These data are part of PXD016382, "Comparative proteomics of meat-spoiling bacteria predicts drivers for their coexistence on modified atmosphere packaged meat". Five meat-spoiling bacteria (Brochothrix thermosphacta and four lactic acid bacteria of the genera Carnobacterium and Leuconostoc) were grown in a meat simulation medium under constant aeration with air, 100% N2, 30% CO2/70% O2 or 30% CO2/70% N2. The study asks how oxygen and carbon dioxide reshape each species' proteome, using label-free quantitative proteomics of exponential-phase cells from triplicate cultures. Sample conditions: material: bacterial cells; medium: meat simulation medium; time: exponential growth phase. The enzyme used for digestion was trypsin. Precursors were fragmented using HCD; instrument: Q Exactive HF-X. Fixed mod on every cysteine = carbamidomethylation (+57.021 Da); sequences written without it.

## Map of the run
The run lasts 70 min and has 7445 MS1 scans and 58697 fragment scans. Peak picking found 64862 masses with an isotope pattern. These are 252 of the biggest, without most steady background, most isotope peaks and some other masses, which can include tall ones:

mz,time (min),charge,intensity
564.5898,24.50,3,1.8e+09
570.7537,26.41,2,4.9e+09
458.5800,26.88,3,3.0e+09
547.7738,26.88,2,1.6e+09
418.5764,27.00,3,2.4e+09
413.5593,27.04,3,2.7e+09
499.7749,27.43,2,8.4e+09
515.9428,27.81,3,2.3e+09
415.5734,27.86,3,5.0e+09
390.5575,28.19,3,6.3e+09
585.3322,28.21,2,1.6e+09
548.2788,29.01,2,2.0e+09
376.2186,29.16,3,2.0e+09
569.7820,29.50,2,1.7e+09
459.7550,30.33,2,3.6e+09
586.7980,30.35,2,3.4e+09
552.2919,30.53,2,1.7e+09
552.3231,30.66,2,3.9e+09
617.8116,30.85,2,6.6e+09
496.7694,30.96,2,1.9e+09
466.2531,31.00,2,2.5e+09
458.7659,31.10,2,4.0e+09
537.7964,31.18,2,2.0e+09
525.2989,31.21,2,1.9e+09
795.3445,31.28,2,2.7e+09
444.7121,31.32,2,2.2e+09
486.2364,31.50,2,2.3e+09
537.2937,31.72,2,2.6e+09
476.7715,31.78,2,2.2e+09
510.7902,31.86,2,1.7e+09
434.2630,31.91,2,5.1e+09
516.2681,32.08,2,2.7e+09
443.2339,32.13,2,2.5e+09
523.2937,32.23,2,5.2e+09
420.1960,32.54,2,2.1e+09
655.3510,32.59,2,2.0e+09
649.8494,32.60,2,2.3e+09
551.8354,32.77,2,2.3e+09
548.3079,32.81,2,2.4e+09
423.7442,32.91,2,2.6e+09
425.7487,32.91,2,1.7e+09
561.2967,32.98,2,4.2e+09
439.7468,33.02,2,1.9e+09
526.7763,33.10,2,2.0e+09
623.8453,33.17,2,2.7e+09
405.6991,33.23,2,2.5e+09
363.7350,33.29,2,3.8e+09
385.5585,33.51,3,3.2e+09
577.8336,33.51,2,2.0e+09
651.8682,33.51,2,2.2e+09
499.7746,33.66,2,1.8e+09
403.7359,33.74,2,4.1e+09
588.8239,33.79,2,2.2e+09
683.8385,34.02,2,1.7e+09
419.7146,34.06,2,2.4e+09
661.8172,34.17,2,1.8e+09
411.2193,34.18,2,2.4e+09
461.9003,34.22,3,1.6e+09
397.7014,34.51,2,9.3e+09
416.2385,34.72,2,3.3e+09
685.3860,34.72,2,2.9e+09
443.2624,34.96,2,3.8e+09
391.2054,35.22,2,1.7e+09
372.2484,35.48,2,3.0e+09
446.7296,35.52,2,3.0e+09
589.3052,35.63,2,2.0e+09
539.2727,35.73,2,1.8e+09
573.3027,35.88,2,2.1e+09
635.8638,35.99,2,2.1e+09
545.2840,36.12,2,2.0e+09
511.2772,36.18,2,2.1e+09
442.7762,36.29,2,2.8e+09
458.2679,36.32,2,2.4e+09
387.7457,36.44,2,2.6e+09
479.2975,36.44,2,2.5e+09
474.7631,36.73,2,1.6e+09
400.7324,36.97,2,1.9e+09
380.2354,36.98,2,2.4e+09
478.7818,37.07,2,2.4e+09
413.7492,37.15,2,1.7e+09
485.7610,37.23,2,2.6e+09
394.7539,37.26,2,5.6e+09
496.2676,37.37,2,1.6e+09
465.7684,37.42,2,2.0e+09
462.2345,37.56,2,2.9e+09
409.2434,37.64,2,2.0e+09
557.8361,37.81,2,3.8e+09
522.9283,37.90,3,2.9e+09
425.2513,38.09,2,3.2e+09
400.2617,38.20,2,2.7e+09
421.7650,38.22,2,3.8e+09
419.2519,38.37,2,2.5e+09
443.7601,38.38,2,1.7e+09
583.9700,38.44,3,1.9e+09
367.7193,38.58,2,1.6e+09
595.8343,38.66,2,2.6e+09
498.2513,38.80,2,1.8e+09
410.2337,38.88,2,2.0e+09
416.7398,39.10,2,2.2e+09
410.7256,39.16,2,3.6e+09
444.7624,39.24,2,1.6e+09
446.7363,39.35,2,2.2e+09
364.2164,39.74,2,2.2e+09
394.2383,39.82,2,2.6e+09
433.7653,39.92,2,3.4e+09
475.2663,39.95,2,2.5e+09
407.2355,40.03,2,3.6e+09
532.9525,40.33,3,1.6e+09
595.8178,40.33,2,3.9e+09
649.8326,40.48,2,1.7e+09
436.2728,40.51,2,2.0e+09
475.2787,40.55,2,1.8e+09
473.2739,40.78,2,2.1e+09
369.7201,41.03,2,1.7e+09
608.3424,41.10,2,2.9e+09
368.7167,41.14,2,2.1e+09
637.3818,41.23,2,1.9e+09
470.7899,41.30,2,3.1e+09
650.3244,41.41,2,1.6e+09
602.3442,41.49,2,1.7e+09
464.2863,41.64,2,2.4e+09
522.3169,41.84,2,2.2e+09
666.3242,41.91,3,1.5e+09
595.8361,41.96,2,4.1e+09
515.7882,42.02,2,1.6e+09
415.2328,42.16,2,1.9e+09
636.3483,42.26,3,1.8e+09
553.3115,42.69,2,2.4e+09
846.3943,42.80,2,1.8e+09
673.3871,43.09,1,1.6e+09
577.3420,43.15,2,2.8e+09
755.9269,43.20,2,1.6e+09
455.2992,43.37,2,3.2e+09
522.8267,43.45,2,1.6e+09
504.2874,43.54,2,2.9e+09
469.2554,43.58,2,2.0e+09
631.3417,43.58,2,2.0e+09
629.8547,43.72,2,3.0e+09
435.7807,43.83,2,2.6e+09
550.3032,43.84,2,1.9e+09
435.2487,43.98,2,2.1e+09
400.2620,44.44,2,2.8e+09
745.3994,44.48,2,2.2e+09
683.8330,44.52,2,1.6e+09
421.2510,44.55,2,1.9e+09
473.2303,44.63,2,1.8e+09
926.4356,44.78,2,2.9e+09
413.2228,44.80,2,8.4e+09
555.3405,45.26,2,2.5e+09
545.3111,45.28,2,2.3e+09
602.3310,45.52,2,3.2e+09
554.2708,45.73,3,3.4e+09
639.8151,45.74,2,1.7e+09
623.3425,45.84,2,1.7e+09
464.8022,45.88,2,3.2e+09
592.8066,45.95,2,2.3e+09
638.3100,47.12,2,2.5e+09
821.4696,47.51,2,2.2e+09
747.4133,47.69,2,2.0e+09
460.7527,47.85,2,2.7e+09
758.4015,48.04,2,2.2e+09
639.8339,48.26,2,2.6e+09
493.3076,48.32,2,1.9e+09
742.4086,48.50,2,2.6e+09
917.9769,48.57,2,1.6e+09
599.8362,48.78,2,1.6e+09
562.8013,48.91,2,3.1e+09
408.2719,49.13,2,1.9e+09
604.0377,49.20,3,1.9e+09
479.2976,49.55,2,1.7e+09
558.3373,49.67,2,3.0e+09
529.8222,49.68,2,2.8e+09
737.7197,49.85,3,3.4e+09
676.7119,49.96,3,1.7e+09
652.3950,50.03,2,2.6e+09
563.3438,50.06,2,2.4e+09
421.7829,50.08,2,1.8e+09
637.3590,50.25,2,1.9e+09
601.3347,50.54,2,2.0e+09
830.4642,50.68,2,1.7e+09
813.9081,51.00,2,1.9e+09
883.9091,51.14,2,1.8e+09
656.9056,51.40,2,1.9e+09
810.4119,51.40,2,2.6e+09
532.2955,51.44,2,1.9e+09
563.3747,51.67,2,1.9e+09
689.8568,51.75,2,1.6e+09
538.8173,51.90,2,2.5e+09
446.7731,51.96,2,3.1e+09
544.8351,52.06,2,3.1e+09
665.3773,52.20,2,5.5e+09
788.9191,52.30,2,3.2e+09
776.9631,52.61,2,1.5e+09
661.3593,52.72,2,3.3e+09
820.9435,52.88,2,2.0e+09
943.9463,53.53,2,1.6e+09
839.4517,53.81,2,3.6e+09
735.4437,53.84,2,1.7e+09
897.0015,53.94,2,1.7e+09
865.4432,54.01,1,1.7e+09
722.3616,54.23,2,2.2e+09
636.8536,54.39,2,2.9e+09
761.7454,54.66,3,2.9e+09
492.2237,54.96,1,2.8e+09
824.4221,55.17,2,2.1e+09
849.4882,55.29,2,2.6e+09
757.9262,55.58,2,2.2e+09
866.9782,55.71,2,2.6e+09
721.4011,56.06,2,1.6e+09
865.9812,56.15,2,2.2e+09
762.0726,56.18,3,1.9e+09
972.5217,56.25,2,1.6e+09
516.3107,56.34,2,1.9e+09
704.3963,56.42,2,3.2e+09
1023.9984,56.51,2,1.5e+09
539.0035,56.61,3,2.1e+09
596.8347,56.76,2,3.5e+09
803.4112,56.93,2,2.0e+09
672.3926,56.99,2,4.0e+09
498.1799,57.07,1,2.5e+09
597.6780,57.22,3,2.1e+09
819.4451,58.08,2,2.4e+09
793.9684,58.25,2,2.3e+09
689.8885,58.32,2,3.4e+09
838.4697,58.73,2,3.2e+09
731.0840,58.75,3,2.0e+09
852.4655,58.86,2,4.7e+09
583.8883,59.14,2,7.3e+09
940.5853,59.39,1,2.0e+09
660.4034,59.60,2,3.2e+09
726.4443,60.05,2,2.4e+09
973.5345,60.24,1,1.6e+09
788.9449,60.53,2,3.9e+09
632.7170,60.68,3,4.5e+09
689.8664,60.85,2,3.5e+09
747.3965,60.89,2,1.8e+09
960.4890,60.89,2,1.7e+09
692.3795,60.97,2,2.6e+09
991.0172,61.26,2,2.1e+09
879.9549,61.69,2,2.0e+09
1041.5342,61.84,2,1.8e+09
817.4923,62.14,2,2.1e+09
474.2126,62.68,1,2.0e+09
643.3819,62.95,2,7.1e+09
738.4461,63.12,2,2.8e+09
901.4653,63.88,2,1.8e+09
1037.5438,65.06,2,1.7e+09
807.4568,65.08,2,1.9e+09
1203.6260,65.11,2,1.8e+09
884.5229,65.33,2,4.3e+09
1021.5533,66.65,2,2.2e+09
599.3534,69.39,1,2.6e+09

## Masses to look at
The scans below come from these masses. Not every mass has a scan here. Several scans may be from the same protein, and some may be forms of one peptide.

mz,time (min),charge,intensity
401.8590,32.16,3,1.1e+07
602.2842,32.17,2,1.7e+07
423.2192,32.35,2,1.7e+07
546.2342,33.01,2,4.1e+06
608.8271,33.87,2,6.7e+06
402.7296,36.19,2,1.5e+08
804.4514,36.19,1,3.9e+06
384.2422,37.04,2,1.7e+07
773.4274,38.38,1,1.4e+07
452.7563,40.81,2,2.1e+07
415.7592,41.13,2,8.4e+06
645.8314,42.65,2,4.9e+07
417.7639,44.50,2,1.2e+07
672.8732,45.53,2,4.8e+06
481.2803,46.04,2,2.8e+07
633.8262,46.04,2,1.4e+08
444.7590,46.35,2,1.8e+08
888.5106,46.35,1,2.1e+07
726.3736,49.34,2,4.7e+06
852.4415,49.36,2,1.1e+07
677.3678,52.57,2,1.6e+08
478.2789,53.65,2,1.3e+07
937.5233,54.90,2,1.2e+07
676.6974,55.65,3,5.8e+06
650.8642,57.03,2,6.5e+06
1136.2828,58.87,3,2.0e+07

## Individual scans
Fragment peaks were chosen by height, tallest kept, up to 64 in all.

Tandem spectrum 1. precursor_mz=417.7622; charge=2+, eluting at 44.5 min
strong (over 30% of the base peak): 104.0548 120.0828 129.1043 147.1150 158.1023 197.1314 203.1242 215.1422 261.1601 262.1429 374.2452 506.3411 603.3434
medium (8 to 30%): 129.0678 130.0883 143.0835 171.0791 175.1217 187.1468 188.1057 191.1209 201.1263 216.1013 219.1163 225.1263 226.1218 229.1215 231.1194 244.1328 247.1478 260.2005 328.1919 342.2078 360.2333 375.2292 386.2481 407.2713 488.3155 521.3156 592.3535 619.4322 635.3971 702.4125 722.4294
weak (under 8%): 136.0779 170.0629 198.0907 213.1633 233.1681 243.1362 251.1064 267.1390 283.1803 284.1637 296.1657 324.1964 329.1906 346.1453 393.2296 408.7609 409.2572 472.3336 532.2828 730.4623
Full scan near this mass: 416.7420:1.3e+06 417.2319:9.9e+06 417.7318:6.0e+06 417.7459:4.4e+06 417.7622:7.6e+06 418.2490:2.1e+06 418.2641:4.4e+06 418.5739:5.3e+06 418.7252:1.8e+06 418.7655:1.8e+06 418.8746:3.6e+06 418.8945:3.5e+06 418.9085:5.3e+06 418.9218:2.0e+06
Rank 1: NTIVFIK
Estimated confidence: 0.99
Protein: Putative RNA methyltransferase (YfjO) (BTBSAS_10189, A0A2X0QC70)
Peaks accounted for: 120.08: imm. F; 129.10: y1-H2O; 130.09: y1-NH3; 147.12: y1; 188.11: a2; 198.09: b2-H2O; 216.10: b2; 260.20: y2; 329.19: b3; 360.23: int(IVF); 407.27: y3; 408.76: p-H2O^2; 506.34: y4; 619.43: y5
Looks chimeric with: MVDLLDK (2+, m/z 417.23): 231.12: b2; 262.14: y2; 346.15: b3; 375.23: y3; 488.32: y4; 603.34: y5; 702.41: y6

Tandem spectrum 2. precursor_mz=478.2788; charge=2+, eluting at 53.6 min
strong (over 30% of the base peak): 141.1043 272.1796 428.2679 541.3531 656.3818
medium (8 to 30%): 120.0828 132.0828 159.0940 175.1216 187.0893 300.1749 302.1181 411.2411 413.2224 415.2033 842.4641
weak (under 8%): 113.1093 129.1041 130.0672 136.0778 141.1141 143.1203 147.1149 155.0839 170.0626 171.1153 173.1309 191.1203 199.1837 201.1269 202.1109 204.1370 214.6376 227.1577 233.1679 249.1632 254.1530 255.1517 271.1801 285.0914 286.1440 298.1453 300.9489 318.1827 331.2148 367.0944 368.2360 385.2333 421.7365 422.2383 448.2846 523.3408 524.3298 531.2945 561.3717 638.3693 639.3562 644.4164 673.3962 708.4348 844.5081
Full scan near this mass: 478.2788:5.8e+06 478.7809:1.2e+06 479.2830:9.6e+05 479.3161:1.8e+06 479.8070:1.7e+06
Rank 1: LWDLPGVR
Estimated confidence: 0.99
Protein: GTP cyclohydrolase 1 type 2 homolog (BTBSAS_230030, A0A2X0Q454)
Peaks accounted for: 155.08: int(PG); 159.09: imm. W; 175.12: y1; 214.64: y4^2; 254.15: int(PGV); 271.18: y5^2; 272.18: a2; 300.17: b2; 302.12: int(WD); 331.21: y3; 411.24: y4-NH3; 413.22: y7-NH3^2; 415.20: b3; 421.74: y7^2; 428.27: y4; 524.33: y5-NH3; 541.35: y5; 638.37: y6-H2O; 639.36: y6-NH3; 656.38: y6; 842.46: y7

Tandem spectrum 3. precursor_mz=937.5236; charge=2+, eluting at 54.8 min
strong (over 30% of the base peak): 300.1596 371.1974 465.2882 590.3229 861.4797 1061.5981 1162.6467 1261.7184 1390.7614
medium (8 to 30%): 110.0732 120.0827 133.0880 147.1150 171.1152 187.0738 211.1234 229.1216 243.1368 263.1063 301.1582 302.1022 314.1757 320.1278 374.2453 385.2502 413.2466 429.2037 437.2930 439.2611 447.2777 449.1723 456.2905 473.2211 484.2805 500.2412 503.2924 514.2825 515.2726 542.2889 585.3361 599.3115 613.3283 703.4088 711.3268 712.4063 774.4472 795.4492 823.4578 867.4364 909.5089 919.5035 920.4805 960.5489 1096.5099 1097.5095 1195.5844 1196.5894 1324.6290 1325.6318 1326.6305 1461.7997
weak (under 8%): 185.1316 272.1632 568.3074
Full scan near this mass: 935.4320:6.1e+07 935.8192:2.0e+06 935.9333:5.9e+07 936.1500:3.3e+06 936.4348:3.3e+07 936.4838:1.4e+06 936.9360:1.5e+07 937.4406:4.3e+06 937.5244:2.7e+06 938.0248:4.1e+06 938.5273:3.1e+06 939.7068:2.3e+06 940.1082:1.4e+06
Rank 1: IGELAEVTTVSALSEQVK
Estimated confidence: 0.99
Protein: GTP cyclohydrolase 1 type 2 homolog (BTBSAS_230030, A0A2X0Q454)
Peaks accounted for: 147.12: y1; 171.12: b2; 185.13: int(LA); 187.07: int(GE); 229.12: int(EV); 243.14: int(EL); 272.16: a3; 300.16: b3; 314.18: int(ELA); 371.20: int(GELA); 374.25: y3; 385.25: a4; 413.25: b4; 456.29: a5; 484.28: b5; 503.29: y4; 585.34: a6; 590.32: y5; 613.33: b6; 703.41: y6; 774.45: y7; 861.48: y8; 960.55: y9; 1061.60: y10; 1162.65: y11; 1261.72: y12; 1390.76: y13; 1461.80: y14

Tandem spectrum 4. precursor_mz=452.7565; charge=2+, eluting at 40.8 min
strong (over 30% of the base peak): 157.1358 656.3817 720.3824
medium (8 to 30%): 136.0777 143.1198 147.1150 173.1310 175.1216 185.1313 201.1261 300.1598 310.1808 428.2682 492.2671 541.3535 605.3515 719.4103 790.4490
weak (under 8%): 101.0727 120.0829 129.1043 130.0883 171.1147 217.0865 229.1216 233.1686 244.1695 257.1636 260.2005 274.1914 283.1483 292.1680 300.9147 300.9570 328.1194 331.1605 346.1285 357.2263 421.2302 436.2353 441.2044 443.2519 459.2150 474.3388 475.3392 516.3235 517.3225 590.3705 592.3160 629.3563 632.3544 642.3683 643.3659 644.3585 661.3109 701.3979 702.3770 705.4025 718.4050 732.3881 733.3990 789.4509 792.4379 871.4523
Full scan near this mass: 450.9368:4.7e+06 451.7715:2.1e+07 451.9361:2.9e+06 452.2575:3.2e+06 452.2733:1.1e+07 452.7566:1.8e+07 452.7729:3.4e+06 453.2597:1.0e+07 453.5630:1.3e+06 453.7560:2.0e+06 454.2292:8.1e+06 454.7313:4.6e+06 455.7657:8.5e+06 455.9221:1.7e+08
Rank 1: AIDLAM(+15.99)VR
Estimated confidence: 0.99
Protein: Uncharacterized protein (BTBSAS_110049, A0A1D2KJ00)
Peaks accounted for: 157.14: a2; 175.12: y1; 185.13: b2; 201.13: int(ID-CO); 229.12: int(ID); 257.16: y2-NH3; 274.19: y2; 300.16: b3; 421.23: y3; 428.27: y4-CH4SO; 492.27: y4; 541.35: y5-CH4SO; 605.35: y5; 656.38: y6-CH4SO; 702.38: y6-H2O; 720.38: y6

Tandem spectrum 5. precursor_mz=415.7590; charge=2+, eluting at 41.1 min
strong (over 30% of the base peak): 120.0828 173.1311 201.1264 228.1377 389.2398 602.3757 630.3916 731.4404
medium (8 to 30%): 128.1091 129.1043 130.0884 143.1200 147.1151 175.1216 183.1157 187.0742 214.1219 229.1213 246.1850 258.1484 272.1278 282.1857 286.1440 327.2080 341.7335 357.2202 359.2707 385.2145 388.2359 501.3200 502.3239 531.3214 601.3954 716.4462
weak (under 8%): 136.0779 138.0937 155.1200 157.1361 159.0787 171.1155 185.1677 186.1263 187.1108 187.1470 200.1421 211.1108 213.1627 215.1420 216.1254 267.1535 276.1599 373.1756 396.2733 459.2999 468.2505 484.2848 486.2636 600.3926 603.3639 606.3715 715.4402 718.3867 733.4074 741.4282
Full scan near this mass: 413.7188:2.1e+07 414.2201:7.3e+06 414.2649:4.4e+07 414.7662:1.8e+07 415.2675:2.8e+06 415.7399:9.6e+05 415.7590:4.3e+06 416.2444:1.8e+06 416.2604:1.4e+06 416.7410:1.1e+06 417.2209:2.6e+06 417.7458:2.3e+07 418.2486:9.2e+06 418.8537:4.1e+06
Rank 1: VTVGDIVK
Estimated confidence: 0.99
Protein: GTP cyclohydrolase 1 type 2 homolog (BTBSAS_230030, A0A2X0Q454)
Peaks accounted for: 129.10: y1-H2O; 130.09: y1-NH3; 147.12: y1; 173.13: a2; 183.12: b2-H2O; 185.17: int(IV-CO); 201.13: b2; 213.16: int(IV); 229.12: int(DI); 246.19: y2; 258.15: int(TVG); 272.13: int(VGD); 282.19: b3-H2O; 286.14: int(GDI); 357.22: b4; 359.27: y3; 373.18: int(TVGD); 385.21: int(VGDI); 531.32: y5; 630.39: y6; 731.44: y7

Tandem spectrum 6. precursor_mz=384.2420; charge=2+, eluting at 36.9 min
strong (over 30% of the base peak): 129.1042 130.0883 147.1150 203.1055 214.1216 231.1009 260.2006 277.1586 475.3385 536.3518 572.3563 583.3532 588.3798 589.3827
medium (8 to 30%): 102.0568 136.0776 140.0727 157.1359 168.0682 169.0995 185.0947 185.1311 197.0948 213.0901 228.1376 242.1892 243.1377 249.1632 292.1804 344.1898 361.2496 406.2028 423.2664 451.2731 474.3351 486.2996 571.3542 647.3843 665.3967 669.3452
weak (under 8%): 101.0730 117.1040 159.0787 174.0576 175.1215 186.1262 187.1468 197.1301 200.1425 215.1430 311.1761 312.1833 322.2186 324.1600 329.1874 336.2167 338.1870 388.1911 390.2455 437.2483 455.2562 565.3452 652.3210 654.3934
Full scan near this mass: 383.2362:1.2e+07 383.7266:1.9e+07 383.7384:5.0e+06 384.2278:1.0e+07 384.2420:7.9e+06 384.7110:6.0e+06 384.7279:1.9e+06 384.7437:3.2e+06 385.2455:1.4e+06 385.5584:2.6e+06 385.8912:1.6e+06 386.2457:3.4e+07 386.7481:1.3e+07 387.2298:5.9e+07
Rank 1: IAPPELK
Estimated confidence: 0.98
Protein: GTP cyclohydrolase 1 type 2 homolog (BTBSAS_230030, A0A2X0Q454)
Peaks accounted for: 102.06: imm. E; 129.10: y1-H2O; 130.09: y1-NH3; 147.12: y1; 157.14: a2; 185.13: b2; 242.19: y2-H2O; 260.20: y2; 292.18: y5^2; 324.16: int(PPE); 437.25: int(PPEL); 486.30: y4; 565.35: y5-H2O; 583.35: y5; 654.39: y6

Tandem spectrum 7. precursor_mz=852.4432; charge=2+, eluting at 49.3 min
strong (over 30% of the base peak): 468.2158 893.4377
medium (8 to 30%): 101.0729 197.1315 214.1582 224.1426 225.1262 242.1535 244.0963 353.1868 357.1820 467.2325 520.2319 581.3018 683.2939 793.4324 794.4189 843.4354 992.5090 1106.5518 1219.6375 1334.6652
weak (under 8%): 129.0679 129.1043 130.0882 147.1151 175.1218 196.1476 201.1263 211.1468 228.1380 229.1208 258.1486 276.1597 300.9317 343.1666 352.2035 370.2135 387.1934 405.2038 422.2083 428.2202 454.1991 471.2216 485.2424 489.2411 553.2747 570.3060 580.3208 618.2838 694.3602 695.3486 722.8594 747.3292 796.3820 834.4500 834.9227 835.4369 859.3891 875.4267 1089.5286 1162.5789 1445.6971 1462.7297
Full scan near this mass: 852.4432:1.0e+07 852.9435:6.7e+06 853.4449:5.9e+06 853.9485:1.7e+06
Rank 1: QLQDLNVPIYDEEK
Estimated confidence: 0.99
Protein: Putative RNA methyltransferase (YfjO) (BTBSAS_10189, A0A2X0QC70)
Peaks accounted for: 101.07: a1; 129.10: y1-H2O; 130.09: y1-NH3; 147.12: y1; 197.13: int(VP); 201.13: int(DL-CO); 211.15: int(PI); 214.16: a2; 224.14: b2-H2O; 225.13: b2-NH3; 228.14: int(LN); 229.12: int(DL); 242.15: b2; 244.10: int(QD); 258.15: y2-H2O; 276.16: y2; 343.17: int(DLN); 352.20: b3-H2O; 353.19: b3-NH3; 357.18: int(LQD); 370.21: b3; 387.19: y3-H2O; 405.20: y3; 467.23: b4-H2O; 468.22: b4-NH3; 485.24: b4; 489.24: int(PIYD); 520.23: y4; 580.32: b5-H2O; 581.30: b5-NH3; 618.28: int(PIYDE); 683.29: y5; 694.36: b6-H2O; 695.35: b6-NH3; 722.86: y12-H2O^2; 747.33: int(PIYDEE); 793.43: b7-H2O; 794.42: b7-NH3; 796.38: y6; 843.44: p-H2O^2; 875.43: y7-H2O; 893.44: y7; 992.51: y8; 1089.53: y9-NH3; 1106.55: y9; 1219.64: y10; 1334.67: y11; 1445.70: y12-NH3; 1462.73: y12

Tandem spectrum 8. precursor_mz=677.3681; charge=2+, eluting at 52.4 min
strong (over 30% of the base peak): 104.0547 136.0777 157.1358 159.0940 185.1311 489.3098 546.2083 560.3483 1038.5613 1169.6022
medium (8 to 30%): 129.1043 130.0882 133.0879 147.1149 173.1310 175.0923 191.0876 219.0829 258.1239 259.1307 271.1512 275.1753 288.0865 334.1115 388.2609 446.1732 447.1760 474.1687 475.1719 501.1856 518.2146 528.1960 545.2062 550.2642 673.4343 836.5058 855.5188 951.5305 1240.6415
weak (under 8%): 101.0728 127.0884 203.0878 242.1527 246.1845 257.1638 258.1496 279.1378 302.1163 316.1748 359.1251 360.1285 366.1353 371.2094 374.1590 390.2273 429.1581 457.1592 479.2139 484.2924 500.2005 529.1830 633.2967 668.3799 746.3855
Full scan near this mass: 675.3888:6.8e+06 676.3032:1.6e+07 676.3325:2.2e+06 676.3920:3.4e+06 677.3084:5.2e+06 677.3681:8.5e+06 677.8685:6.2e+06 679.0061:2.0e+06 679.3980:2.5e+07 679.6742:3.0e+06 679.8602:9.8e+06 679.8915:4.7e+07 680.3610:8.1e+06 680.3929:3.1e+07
Rank 1: IAMSDYIATLQK
Estimated confidence: 0.99
Protein: Histidine--tRNA ligase (hisS, A0A1D2L7L8)
Peaks accounted for: 101.07: imm. Q; 104.05: imm. M; 129.10: y1-H2O; 130.09: y1-NH3; 136.08: imm. Y; 147.11: y1; 157.14: a2; 175.09: int(AM-CO); 185.13: b2; 191.09: int(MS-CO); 203.09: int(AM); 219.08: int(MS); 242.15: int(LQ); 257.16: y2-H2O; 258.15: y2-NH3; 275.18: y2; 316.17: b3; 334.11: int(MSD); 366.14: int(SDY); 388.26: y3; 489.31: y4; 560.35: y5; 673.43: y6; 836.51: y7; 951.53: y8; 1038.56: y9; 1169.60: y10; 1240.64: y11

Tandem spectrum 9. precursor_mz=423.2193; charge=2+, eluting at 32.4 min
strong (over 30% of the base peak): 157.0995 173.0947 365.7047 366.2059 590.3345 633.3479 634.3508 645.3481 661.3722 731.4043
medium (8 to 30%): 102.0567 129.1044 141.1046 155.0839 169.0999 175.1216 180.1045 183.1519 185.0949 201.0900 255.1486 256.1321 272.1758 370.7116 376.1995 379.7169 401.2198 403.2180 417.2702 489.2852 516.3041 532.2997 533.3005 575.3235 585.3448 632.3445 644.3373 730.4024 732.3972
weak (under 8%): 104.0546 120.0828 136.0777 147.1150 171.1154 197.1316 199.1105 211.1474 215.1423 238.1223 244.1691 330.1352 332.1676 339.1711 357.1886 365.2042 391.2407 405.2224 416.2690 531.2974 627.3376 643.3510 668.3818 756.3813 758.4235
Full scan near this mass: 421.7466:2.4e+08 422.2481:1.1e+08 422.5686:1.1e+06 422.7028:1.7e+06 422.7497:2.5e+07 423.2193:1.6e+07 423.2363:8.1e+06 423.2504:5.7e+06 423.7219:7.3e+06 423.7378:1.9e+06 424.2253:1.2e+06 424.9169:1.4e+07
Rank 1: AEEIMPR
Estimated confidence: 0.99
Protein: Putative RNA methyltransferase (YfjO) (BTBSAS_10189, A0A2X0QC70)
Peaks accounted for: 102.06: imm. E; 104.05: imm. M; 173.09: a2; 175.12: y1; 201.09: b2; 255.15: y2-NH3; 272.18: y2; 330.14: b3; 403.22: y3; 516.30: y4; 627.34: y5-H2O; 645.35: y5; 756.38: y6-H2O

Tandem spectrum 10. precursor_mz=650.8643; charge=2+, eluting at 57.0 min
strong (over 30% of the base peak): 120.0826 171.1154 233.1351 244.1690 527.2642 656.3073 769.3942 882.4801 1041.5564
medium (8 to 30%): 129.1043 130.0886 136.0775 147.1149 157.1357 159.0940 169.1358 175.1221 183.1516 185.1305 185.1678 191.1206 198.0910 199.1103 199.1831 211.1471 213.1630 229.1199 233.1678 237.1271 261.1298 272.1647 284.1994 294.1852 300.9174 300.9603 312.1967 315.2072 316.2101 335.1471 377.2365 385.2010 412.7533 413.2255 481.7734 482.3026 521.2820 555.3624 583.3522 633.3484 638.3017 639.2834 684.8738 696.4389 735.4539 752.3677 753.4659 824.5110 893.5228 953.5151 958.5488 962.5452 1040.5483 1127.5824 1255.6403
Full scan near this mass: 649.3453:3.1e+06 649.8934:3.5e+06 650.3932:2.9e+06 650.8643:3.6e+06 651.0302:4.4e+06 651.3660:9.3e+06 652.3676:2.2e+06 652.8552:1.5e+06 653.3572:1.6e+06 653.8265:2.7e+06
Rank 1: unidentified

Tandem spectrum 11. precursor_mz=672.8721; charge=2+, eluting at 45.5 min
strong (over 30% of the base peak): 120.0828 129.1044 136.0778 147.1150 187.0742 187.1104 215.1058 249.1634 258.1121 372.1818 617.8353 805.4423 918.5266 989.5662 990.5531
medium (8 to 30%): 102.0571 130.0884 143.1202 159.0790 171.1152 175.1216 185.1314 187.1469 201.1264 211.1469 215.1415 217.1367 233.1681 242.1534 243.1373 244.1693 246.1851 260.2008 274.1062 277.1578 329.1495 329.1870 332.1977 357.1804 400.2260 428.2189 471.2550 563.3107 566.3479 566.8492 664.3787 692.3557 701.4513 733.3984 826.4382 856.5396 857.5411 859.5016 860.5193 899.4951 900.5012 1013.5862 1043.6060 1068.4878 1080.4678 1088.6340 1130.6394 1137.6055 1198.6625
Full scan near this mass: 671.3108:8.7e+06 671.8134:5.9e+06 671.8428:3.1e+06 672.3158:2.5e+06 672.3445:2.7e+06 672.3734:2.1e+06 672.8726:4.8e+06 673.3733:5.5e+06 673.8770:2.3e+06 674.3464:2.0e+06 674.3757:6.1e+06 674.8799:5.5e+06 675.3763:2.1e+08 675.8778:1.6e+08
Rank 1: NGTNVTAALAGDIK
Estimated confidence: 0.30
Protein: WxL domain-containing protein (CNY62_07770, A0A1D2KBM1), if the peptide is right
Peaks accounted for: 130.09: y1-NH3; 147.12: y1; 260.20: y2; 859.50: y9; 1068.49: b12-NH3

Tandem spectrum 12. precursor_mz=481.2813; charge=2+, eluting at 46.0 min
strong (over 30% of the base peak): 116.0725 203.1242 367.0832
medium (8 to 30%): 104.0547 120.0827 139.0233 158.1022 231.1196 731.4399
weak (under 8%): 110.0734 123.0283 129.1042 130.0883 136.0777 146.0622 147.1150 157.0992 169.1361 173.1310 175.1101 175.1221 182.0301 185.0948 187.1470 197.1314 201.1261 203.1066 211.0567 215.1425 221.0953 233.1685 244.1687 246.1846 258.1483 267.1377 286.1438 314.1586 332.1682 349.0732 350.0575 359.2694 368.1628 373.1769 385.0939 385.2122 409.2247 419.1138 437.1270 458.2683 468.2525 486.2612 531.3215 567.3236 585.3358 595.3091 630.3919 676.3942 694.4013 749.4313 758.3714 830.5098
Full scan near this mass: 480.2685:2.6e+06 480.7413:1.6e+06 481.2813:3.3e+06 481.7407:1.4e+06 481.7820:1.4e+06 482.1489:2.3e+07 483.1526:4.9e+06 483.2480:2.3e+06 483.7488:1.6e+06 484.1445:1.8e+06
Compared with scan 5, the neutral mass is about 131.04 Da heavier. Shared peaks include that scan's y1, y2, y3, y5, y6 and y7. Moved by the same mass: scan 5's b2 to 332.17 (b3 here).
Rank 1: MVTVGDIVK
Estimated confidence: 0.99
Protein: GTP cyclohydrolase 1 type 2 homolog (BTBSAS_230030, A0A2X0Q454)
Peaks accounted for: 104.05: imm. M; 129.10: y1-H2O; 130.09: y1-NH3; 147.12: y1; 203.12: a2; 231.12: b2; 246.18: y2; 258.15: int(TVG); 286.14: int(GDI); 314.16: b3-H2O; 332.17: b3; 359.27: y3; 373.18: int(TVGD); 385.21: int(VGDI); 531.32: y5; 630.39: y6; 731.44: y7; 830.51: y8

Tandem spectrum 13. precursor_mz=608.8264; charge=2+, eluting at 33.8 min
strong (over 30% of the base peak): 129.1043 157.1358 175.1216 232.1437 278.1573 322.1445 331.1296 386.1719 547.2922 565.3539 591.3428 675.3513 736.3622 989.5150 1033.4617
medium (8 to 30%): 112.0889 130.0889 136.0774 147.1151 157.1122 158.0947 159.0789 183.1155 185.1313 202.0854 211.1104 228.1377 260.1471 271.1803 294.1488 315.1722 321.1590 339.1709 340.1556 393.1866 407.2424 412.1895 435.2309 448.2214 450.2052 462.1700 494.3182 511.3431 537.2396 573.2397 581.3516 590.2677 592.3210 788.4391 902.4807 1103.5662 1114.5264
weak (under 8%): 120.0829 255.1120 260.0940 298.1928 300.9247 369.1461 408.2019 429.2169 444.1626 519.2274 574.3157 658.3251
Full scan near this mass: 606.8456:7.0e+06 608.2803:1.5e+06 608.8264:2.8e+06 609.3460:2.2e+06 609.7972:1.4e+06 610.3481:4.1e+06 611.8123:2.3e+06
Rank 1: LNSNLQVTDGR
Estimated confidence: 0.99
Protein: WxL domain-containing protein (CNY62_07770, A0A1D2KBM1)
Peaks accounted for: 112.09: imm. R-NH3; 157.11: y1-H2O; 158.09: y1-NH3; 175.12: y1; 211.11: b2-NH3; 228.14: b2; 232.14: y2; 315.17: b3; 412.19: b4-NH3; 429.22: b4; 448.22: y4; 547.29: y5; 658.33: y6-NH3; 675.35: y6; 788.44: y7; 902.48: y8; 989.52: y9; 1103.57: y10

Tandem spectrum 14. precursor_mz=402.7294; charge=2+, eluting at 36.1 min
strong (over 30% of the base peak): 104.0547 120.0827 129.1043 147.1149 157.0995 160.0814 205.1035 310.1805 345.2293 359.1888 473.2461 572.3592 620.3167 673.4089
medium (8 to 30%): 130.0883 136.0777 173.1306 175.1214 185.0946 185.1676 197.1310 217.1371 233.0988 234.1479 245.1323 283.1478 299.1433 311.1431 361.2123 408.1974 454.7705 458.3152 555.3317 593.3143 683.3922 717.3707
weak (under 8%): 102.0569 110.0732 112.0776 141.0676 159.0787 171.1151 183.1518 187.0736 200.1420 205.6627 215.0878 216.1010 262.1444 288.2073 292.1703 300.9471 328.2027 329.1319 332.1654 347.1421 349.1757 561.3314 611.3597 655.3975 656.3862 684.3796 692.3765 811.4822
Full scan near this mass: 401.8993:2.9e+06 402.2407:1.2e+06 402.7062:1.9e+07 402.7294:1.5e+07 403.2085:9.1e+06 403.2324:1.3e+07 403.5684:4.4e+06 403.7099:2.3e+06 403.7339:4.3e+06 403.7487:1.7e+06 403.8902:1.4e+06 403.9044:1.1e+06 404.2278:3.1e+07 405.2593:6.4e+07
Rank 1: MTNLGIR
Estimated confidence: 0.99
Protein: L-proline betaine and betonicine ABC transporter (Permease) (opuAB, A0A2X0RKQ5)
Peaks accounted for: 104.05: imm. M; 175.12: y1; 205.10: a2; 215.09: b2-H2O; 233.10: b2; 288.21: y2; 328.20: y3-NH3; 329.13: b3-H2O; 345.23: y3; 347.14: b3; 458.32: y4; 555.33: y5-NH3; 572.36: y5; 655.40: y6-H2O; 656.39: y6-NH3; 673.41: y6

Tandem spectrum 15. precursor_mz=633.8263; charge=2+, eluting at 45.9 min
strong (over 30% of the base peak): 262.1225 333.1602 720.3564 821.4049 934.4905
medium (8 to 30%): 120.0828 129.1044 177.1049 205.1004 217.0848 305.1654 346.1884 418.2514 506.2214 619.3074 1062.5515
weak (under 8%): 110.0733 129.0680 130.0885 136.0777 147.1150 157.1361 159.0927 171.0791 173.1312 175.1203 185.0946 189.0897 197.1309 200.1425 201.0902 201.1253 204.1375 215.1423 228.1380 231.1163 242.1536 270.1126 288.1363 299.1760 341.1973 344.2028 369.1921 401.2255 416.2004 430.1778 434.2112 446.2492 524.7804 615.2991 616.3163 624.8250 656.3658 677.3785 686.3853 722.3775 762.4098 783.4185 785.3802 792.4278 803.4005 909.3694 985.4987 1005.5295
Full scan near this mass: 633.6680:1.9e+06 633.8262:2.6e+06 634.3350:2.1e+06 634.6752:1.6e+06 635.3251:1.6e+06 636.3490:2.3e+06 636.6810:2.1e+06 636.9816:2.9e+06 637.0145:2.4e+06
Rank 1: GFGAITTLCGGGR
Estimated confidence: 0.99
Protein: Histidine--tRNA ligase (hisS, A0A1D2L7L8)
Peaks accounted for: 120.08: imm. F; 129.07: int(GA); 175.12: y1; 177.10: a2; 197.13: int(IT-H2O); 205.10: b2; 215.14: int(IT); 242.15: int(GAI); 262.12: b3; 305.17: a4; 333.16: b4; 346.19: y4; 418.25: a5; 446.25: b5; 506.22: y5; 619.31: y6; 624.83: p-H2O^2; 720.36: y7; 803.40: y8-H2O; 821.40: y8; 934.49: y9; 1005.53: y10; 1062.55: y11

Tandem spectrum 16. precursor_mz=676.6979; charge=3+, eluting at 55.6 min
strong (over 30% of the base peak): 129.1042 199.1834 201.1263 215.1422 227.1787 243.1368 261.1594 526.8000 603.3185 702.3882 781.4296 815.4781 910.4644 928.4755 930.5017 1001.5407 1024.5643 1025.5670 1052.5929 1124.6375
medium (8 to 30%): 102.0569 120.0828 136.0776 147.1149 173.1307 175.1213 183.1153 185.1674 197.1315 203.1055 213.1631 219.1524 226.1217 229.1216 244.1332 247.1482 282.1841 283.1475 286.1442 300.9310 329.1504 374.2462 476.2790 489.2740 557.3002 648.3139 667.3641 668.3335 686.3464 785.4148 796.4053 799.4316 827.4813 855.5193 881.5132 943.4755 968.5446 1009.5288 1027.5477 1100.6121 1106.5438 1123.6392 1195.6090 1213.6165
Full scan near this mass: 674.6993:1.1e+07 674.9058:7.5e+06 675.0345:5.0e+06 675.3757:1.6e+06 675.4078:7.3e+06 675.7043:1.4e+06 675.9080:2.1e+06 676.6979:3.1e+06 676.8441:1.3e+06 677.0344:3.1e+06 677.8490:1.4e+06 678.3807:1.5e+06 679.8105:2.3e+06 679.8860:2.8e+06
Rank 1: EIADKEIEVADLVNDLNK
Estimated confidence: 0.99
Protein: Uncharacterized protein (CNY62_00695, A0A1D2LUL0)
Peaks accounted for: 102.06: a1; 129.10: y1-H2O; 147.11: y1; 185.17: int(LV-CO); 201.13: int(EV-CO); 213.16: int(LV); 215.14: a2; 229.12: int(EV); 243.14: b2; 244.13: y2-NH3; 261.16: y2; 286.14: int(VAD); 329.15: int(VND); 374.25: y3; 489.27: y4; 557.30: b5; 603.32: y5; 668.33: b6-H2O; 686.35: b6; 702.39: y6; 799.43: b7; 815.48: y7; 910.46: b8-H2O; 928.48: b8; 930.50: y8; 1001.54: y9; 1009.53: b9-H2O; 1027.55: b9; 1100.61: y10; 1195.61: b11-H2O; 1213.62: b11

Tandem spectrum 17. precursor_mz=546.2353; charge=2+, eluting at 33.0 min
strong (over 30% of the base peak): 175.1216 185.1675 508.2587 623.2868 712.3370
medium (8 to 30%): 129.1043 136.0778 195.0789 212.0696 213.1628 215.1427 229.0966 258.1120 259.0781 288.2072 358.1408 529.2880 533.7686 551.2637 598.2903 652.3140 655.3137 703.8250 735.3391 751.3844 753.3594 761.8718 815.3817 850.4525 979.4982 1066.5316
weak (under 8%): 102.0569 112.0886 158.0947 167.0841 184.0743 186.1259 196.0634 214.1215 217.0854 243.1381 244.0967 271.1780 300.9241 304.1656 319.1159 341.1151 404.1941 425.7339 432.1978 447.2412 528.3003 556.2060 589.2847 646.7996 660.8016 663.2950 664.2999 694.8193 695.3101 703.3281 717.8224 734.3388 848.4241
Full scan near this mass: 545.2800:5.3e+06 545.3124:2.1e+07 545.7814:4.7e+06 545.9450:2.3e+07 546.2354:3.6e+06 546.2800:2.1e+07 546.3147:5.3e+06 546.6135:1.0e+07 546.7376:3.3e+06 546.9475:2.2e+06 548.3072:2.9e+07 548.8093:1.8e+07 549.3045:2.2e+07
Rank 1: EM(+15.99)YTFNDR
Estimated confidence: 0.99
Protein: Histidine--tRNA ligase (hisS, A0A1D2L7L8)
Peaks accounted for: 102.06: a1; 112.09: imm. R-NH3; 136.08: imm. Y; 158.09: y1-NH3; 175.12: y1; 259.08: b2-H2O; 404.19: y3; 551.26: y4; 652.31: y5; 815.38: y6
Looks chimeric with: IVNNESEVKDGFER (3+, m/z 545.95): 213.16: b2; 304.17: y2; 508.26: y4; 623.29: y5; 751.38: y6; 850.45: y7; 979.50: y8; 1066.53: y9

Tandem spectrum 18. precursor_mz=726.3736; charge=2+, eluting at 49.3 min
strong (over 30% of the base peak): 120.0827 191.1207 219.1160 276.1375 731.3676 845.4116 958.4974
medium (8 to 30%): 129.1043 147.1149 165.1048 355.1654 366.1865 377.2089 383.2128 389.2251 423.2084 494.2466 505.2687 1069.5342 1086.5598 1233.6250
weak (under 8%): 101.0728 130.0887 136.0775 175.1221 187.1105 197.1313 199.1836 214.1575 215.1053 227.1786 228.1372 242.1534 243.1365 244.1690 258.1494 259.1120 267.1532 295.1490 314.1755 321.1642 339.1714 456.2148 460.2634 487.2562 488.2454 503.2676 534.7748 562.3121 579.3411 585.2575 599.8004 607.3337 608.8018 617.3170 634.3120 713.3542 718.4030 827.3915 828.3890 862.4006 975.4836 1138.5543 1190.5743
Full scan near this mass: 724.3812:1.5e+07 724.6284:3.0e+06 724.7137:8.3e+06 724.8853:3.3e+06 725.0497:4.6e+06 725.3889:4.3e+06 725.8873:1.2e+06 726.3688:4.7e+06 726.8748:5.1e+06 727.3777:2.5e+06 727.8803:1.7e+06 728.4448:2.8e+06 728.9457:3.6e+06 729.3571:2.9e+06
Rank 1: AFFQLNPEQTEK
Estimated confidence: 0.99
Protein: Putative RNA methyltransferase (YfjO) (BTBSAS_10189, A0A2X0QC70)
Peaks accounted for: 101.07: imm. Q; 120.08: imm. F; 129.10: y1-H2O; 130.09: y1-NH3; 147.11: y1; 191.12: a2; 214.16: int(QL-CO); 219.12: b2; 228.14: int(LN); 242.15: int(QL); 258.15: y2-H2O; 267.15: int(FF-CO); 276.14: int(FQ); 295.15: int(FF); 355.17: int(PEQ); 366.19: b3; 377.21: y3; 389.23: int(FQL); 423.21: y7^2; 456.21: int(PEQT); 487.26: y4-H2O; 488.25: y4-NH3; 494.25: b4; 503.27: int(FQLN); 505.27: y4; 534.77: y9-H2O^2; 579.34: a5; 585.26: int(PEQTE); 607.33: b5; 608.80: y10-NH3^2; 617.32: y10^2; 634.31: y5; 713.35: y6-H2O; 731.37: y6; 828.39: y7-NH3; 845.41: y7; 958.50: y8; 1069.53: y9-NH3; 1086.56: y9; 1233.63: y10

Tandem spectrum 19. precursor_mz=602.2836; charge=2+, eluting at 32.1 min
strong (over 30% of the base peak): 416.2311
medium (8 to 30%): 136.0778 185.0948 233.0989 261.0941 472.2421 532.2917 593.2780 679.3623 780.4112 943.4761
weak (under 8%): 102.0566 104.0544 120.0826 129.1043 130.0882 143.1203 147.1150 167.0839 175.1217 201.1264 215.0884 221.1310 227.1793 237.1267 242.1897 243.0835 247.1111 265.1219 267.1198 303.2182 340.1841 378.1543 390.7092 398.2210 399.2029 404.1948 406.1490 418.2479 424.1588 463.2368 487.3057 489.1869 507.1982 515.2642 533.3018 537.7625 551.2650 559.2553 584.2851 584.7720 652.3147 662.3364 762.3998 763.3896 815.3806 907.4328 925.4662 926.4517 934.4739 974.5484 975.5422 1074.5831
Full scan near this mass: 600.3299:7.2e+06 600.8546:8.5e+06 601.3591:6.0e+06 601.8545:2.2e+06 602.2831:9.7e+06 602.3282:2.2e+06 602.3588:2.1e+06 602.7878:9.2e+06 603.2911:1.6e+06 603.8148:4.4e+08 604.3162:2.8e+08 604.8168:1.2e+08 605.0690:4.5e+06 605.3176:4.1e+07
Rank 1: EMYTFNDRK
Estimated confidence: 0.99
Protein: Histidine--tRNA ligase (hisS, A0A1D2L7L8)
Peaks accounted for: 102.06: a1; 104.05: imm. M; 120.08: imm. F; 129.10: y1-H2O; 130.09: y1-NH3; 136.08: imm. Y; 147.12: y1; 233.10: a2; 237.13: int(YT-CO); 243.08: b2-H2O; 247.11: int(YT-H2O); 261.09: b2; 265.12: int(YT); 303.22: y2; 340.18: y5^2; 390.71: y6^2; 406.15: b3-H2O; 418.25: y3; 424.16: b3; 463.24: y7-H2O^2; 472.24: y7^2; 507.20: b4-H2O; 515.26: y4-NH3; 532.29: y4; 537.76: y8^2; 593.28: p-H2O^2; 662.34: y5-NH3; 679.36: y5; 762.40: y6-H2O; 763.39: y6-NH3; 780.41: y6; 925.47: y7-H2O; 926.45: y7-NH3; 943.48: y7

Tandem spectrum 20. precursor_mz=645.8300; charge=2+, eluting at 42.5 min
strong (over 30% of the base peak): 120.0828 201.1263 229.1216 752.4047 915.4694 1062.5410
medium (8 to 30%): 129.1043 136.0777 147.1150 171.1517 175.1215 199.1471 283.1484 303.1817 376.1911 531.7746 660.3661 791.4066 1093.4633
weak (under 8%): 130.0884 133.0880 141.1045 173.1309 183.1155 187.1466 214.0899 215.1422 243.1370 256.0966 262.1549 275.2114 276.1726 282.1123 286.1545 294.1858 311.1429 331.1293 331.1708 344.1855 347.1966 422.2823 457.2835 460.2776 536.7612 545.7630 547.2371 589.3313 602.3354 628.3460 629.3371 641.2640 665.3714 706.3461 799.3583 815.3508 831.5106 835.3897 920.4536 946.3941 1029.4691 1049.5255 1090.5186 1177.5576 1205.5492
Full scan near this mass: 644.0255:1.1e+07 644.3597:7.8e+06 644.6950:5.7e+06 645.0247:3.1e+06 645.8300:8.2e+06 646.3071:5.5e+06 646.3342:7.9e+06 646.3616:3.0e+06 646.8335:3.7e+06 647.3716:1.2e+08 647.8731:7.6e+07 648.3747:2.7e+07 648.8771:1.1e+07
Rank 1: DIFYSNEFKK
Estimated confidence: 0.99
Protein: Uncharacterized protein (BTBSAS_110049, A0A1D2KJ00)
Peaks accounted for: 120.08: imm. F; 129.10: y1-H2O; 130.09: y1-NH3; 136.08: imm. Y; 147.12: y1; 201.13: a2; 229.12: b2; 275.21: y2; 276.17: int(FK); 283.15: int(FY-CO); 311.14: int(FY); 331.13: int(SNE); 376.19: b3; 422.28: y3; 531.77: y8^2; 665.37: y5; 752.40: y6; 915.47: y7; 1062.54: y8
Looks chimeric with: IETIEISEDSR (2+, m/z 646.33): 175.12: y1; 243.14: b2; 262.15: y2; 344.19: b3; 706.35: y6; 835.39: y7; 1049.53: y9

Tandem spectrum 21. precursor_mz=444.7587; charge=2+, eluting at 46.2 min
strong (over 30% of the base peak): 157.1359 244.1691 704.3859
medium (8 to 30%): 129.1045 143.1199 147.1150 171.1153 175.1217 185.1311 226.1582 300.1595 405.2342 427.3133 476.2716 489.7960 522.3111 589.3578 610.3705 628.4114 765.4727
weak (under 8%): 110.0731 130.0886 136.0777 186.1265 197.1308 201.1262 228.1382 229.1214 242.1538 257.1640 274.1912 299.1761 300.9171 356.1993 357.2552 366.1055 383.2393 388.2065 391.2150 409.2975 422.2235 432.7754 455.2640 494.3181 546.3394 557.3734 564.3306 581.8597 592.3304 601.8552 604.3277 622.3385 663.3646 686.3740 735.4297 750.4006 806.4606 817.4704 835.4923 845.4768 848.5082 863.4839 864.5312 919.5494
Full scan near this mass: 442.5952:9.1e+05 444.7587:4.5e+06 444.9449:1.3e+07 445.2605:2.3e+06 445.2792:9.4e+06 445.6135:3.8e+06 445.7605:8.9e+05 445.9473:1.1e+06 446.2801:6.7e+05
Compared with scan 4, this peptide measures about 16.00 Da lighter. Shared peaks include that scan's b2, b3, y1 and y2. Shifted by that mass: that scan's y3 to 405.23, y4 to 476.27, y5 to 589.36, y6 to 704.39.
Rank 1: AIDLAMVR
Estimated confidence: 0.99
Protein: Uncharacterized protein (BTBSAS_110049, A0A1D2KJ00)
Peaks accounted for: 157.14: a2; 175.12: y1; 185.13: b2; 201.13: int(ID-CO); 229.12: int(ID); 257.16: y2-NH3; 274.19: y2; 300.16: b3; 388.21: y3-NH3; 405.23: y3; 476.27: y4; 589.36: y5; 686.37: y6-H2O; 704.39: y6; 817.47: y7
Looks chimeric with: LGAINVHASLLPK (3+, m/z 444.94): 147.12: y1; 171.12: b2; 242.15: b3; 244.17: y2; 357.26: y3; 557.37: y5; 628.41: y6; 765.47: y7; 863.48: b9

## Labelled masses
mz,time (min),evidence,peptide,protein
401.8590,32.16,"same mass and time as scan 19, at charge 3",EMYTFNDRK,hisS
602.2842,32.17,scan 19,EMYTFNDRK,hisS
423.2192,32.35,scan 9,AEEIMPR,Putative RNA methyltransferase (YfjO) (A0A2X0QC70)
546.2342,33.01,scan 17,EM(+15.99)YTFNDR,hisS
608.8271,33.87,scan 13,LNSNLQVTDGR,WxL domain-containing protein (A0A1D2KBM1)
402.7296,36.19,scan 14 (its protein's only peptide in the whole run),MTNLGIR,opuAB (rests on one peptide)
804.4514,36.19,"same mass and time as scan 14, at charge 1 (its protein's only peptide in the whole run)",MTNLGIR,opuAB (rests on one peptide)
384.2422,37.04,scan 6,IAPPELK,GTP cyclohydrolase 1 type 2 homolog (A0A2X0Q454)
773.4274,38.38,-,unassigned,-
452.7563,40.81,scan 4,AIDLAM(+15.99)VR,Uncharacterized protein (A0A1D2KJ00)
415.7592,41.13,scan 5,VTVGDIVK,GTP cyclohydrolase 1 type 2 homolog (A0A2X0Q454)
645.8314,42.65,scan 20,DIFYSNEFKK,Uncharacterized protein (A0A1D2KJ00)
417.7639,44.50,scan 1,NTIVFIK,Putative RNA methyltransferase (YfjO) (A0A2X0QC70)
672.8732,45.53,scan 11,NGTNVTAALAGDIK (only a guess),"WxL domain-containing protein (A0A1D2KBM1), if the peptide is right"
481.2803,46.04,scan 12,MVTVGDIVK,GTP cyclohydrolase 1 type 2 homolog (A0A2X0Q454)
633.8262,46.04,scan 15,GFGAITTLCGGGR,hisS
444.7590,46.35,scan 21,AIDLAMVR,Uncharacterized protein (A0A1D2KJ00)
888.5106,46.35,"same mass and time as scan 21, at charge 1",AIDLAMVR,Uncharacterized protein (A0A1D2KJ00)
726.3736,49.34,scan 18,AFFQLNPEQTEK,Putative RNA methyltransferase (YfjO) (A0A2X0QC70)
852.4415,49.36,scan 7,QLQDLNVPIYDEEK,Putative RNA methyltransferase (YfjO) (A0A2X0QC70)
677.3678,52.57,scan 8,IAMSDYIATLQK,hisS
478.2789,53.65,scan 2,LWDLPGVR,GTP cyclohydrolase 1 type 2 homolog (A0A2X0Q454)
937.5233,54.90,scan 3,IGELAEVTTVSALSEQVK,GTP cyclohydrolase 1 type 2 homolog (A0A2X0Q454)
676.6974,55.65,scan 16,EIADKEIEVADLVNDLNK,Uncharacterized protein (A0A1D2LUL0)
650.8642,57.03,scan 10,unassigned,-
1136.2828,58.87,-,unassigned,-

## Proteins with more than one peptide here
- Scans 1, 7, 9 and 18: 4 peptides of Putative RNA methyltransferase (YfjO) (BTBSAS_10189, A0A2X0QC70). These scans cover residues 35-41, 186-199, 290-301 and 371-377 of its 461 residues.
- Scans 2, 3, 5, 6 and 12: 5 peptides of GTP cyclohydrolase 1 type 2 homolog (BTBSAS_230030, A0A2X0Q454). These scans cover residues 1-9, 14-20, 142-159 and 161-168 of its 262 residues.
- Scans 4, 20 and 21: 2 peptides of Uncharacterized protein (BTBSAS_110049, A0A1D2KJ00). These scans cover residues 11-28 of its 176 residues.
- Scans 8, 15, 17 and 19: 4 peptides of Histidine--tRNA ligase (hisS, A0A1D2L7L8). These scans cover residues 64-72, 276-288 and 409-420 of its 428 residues.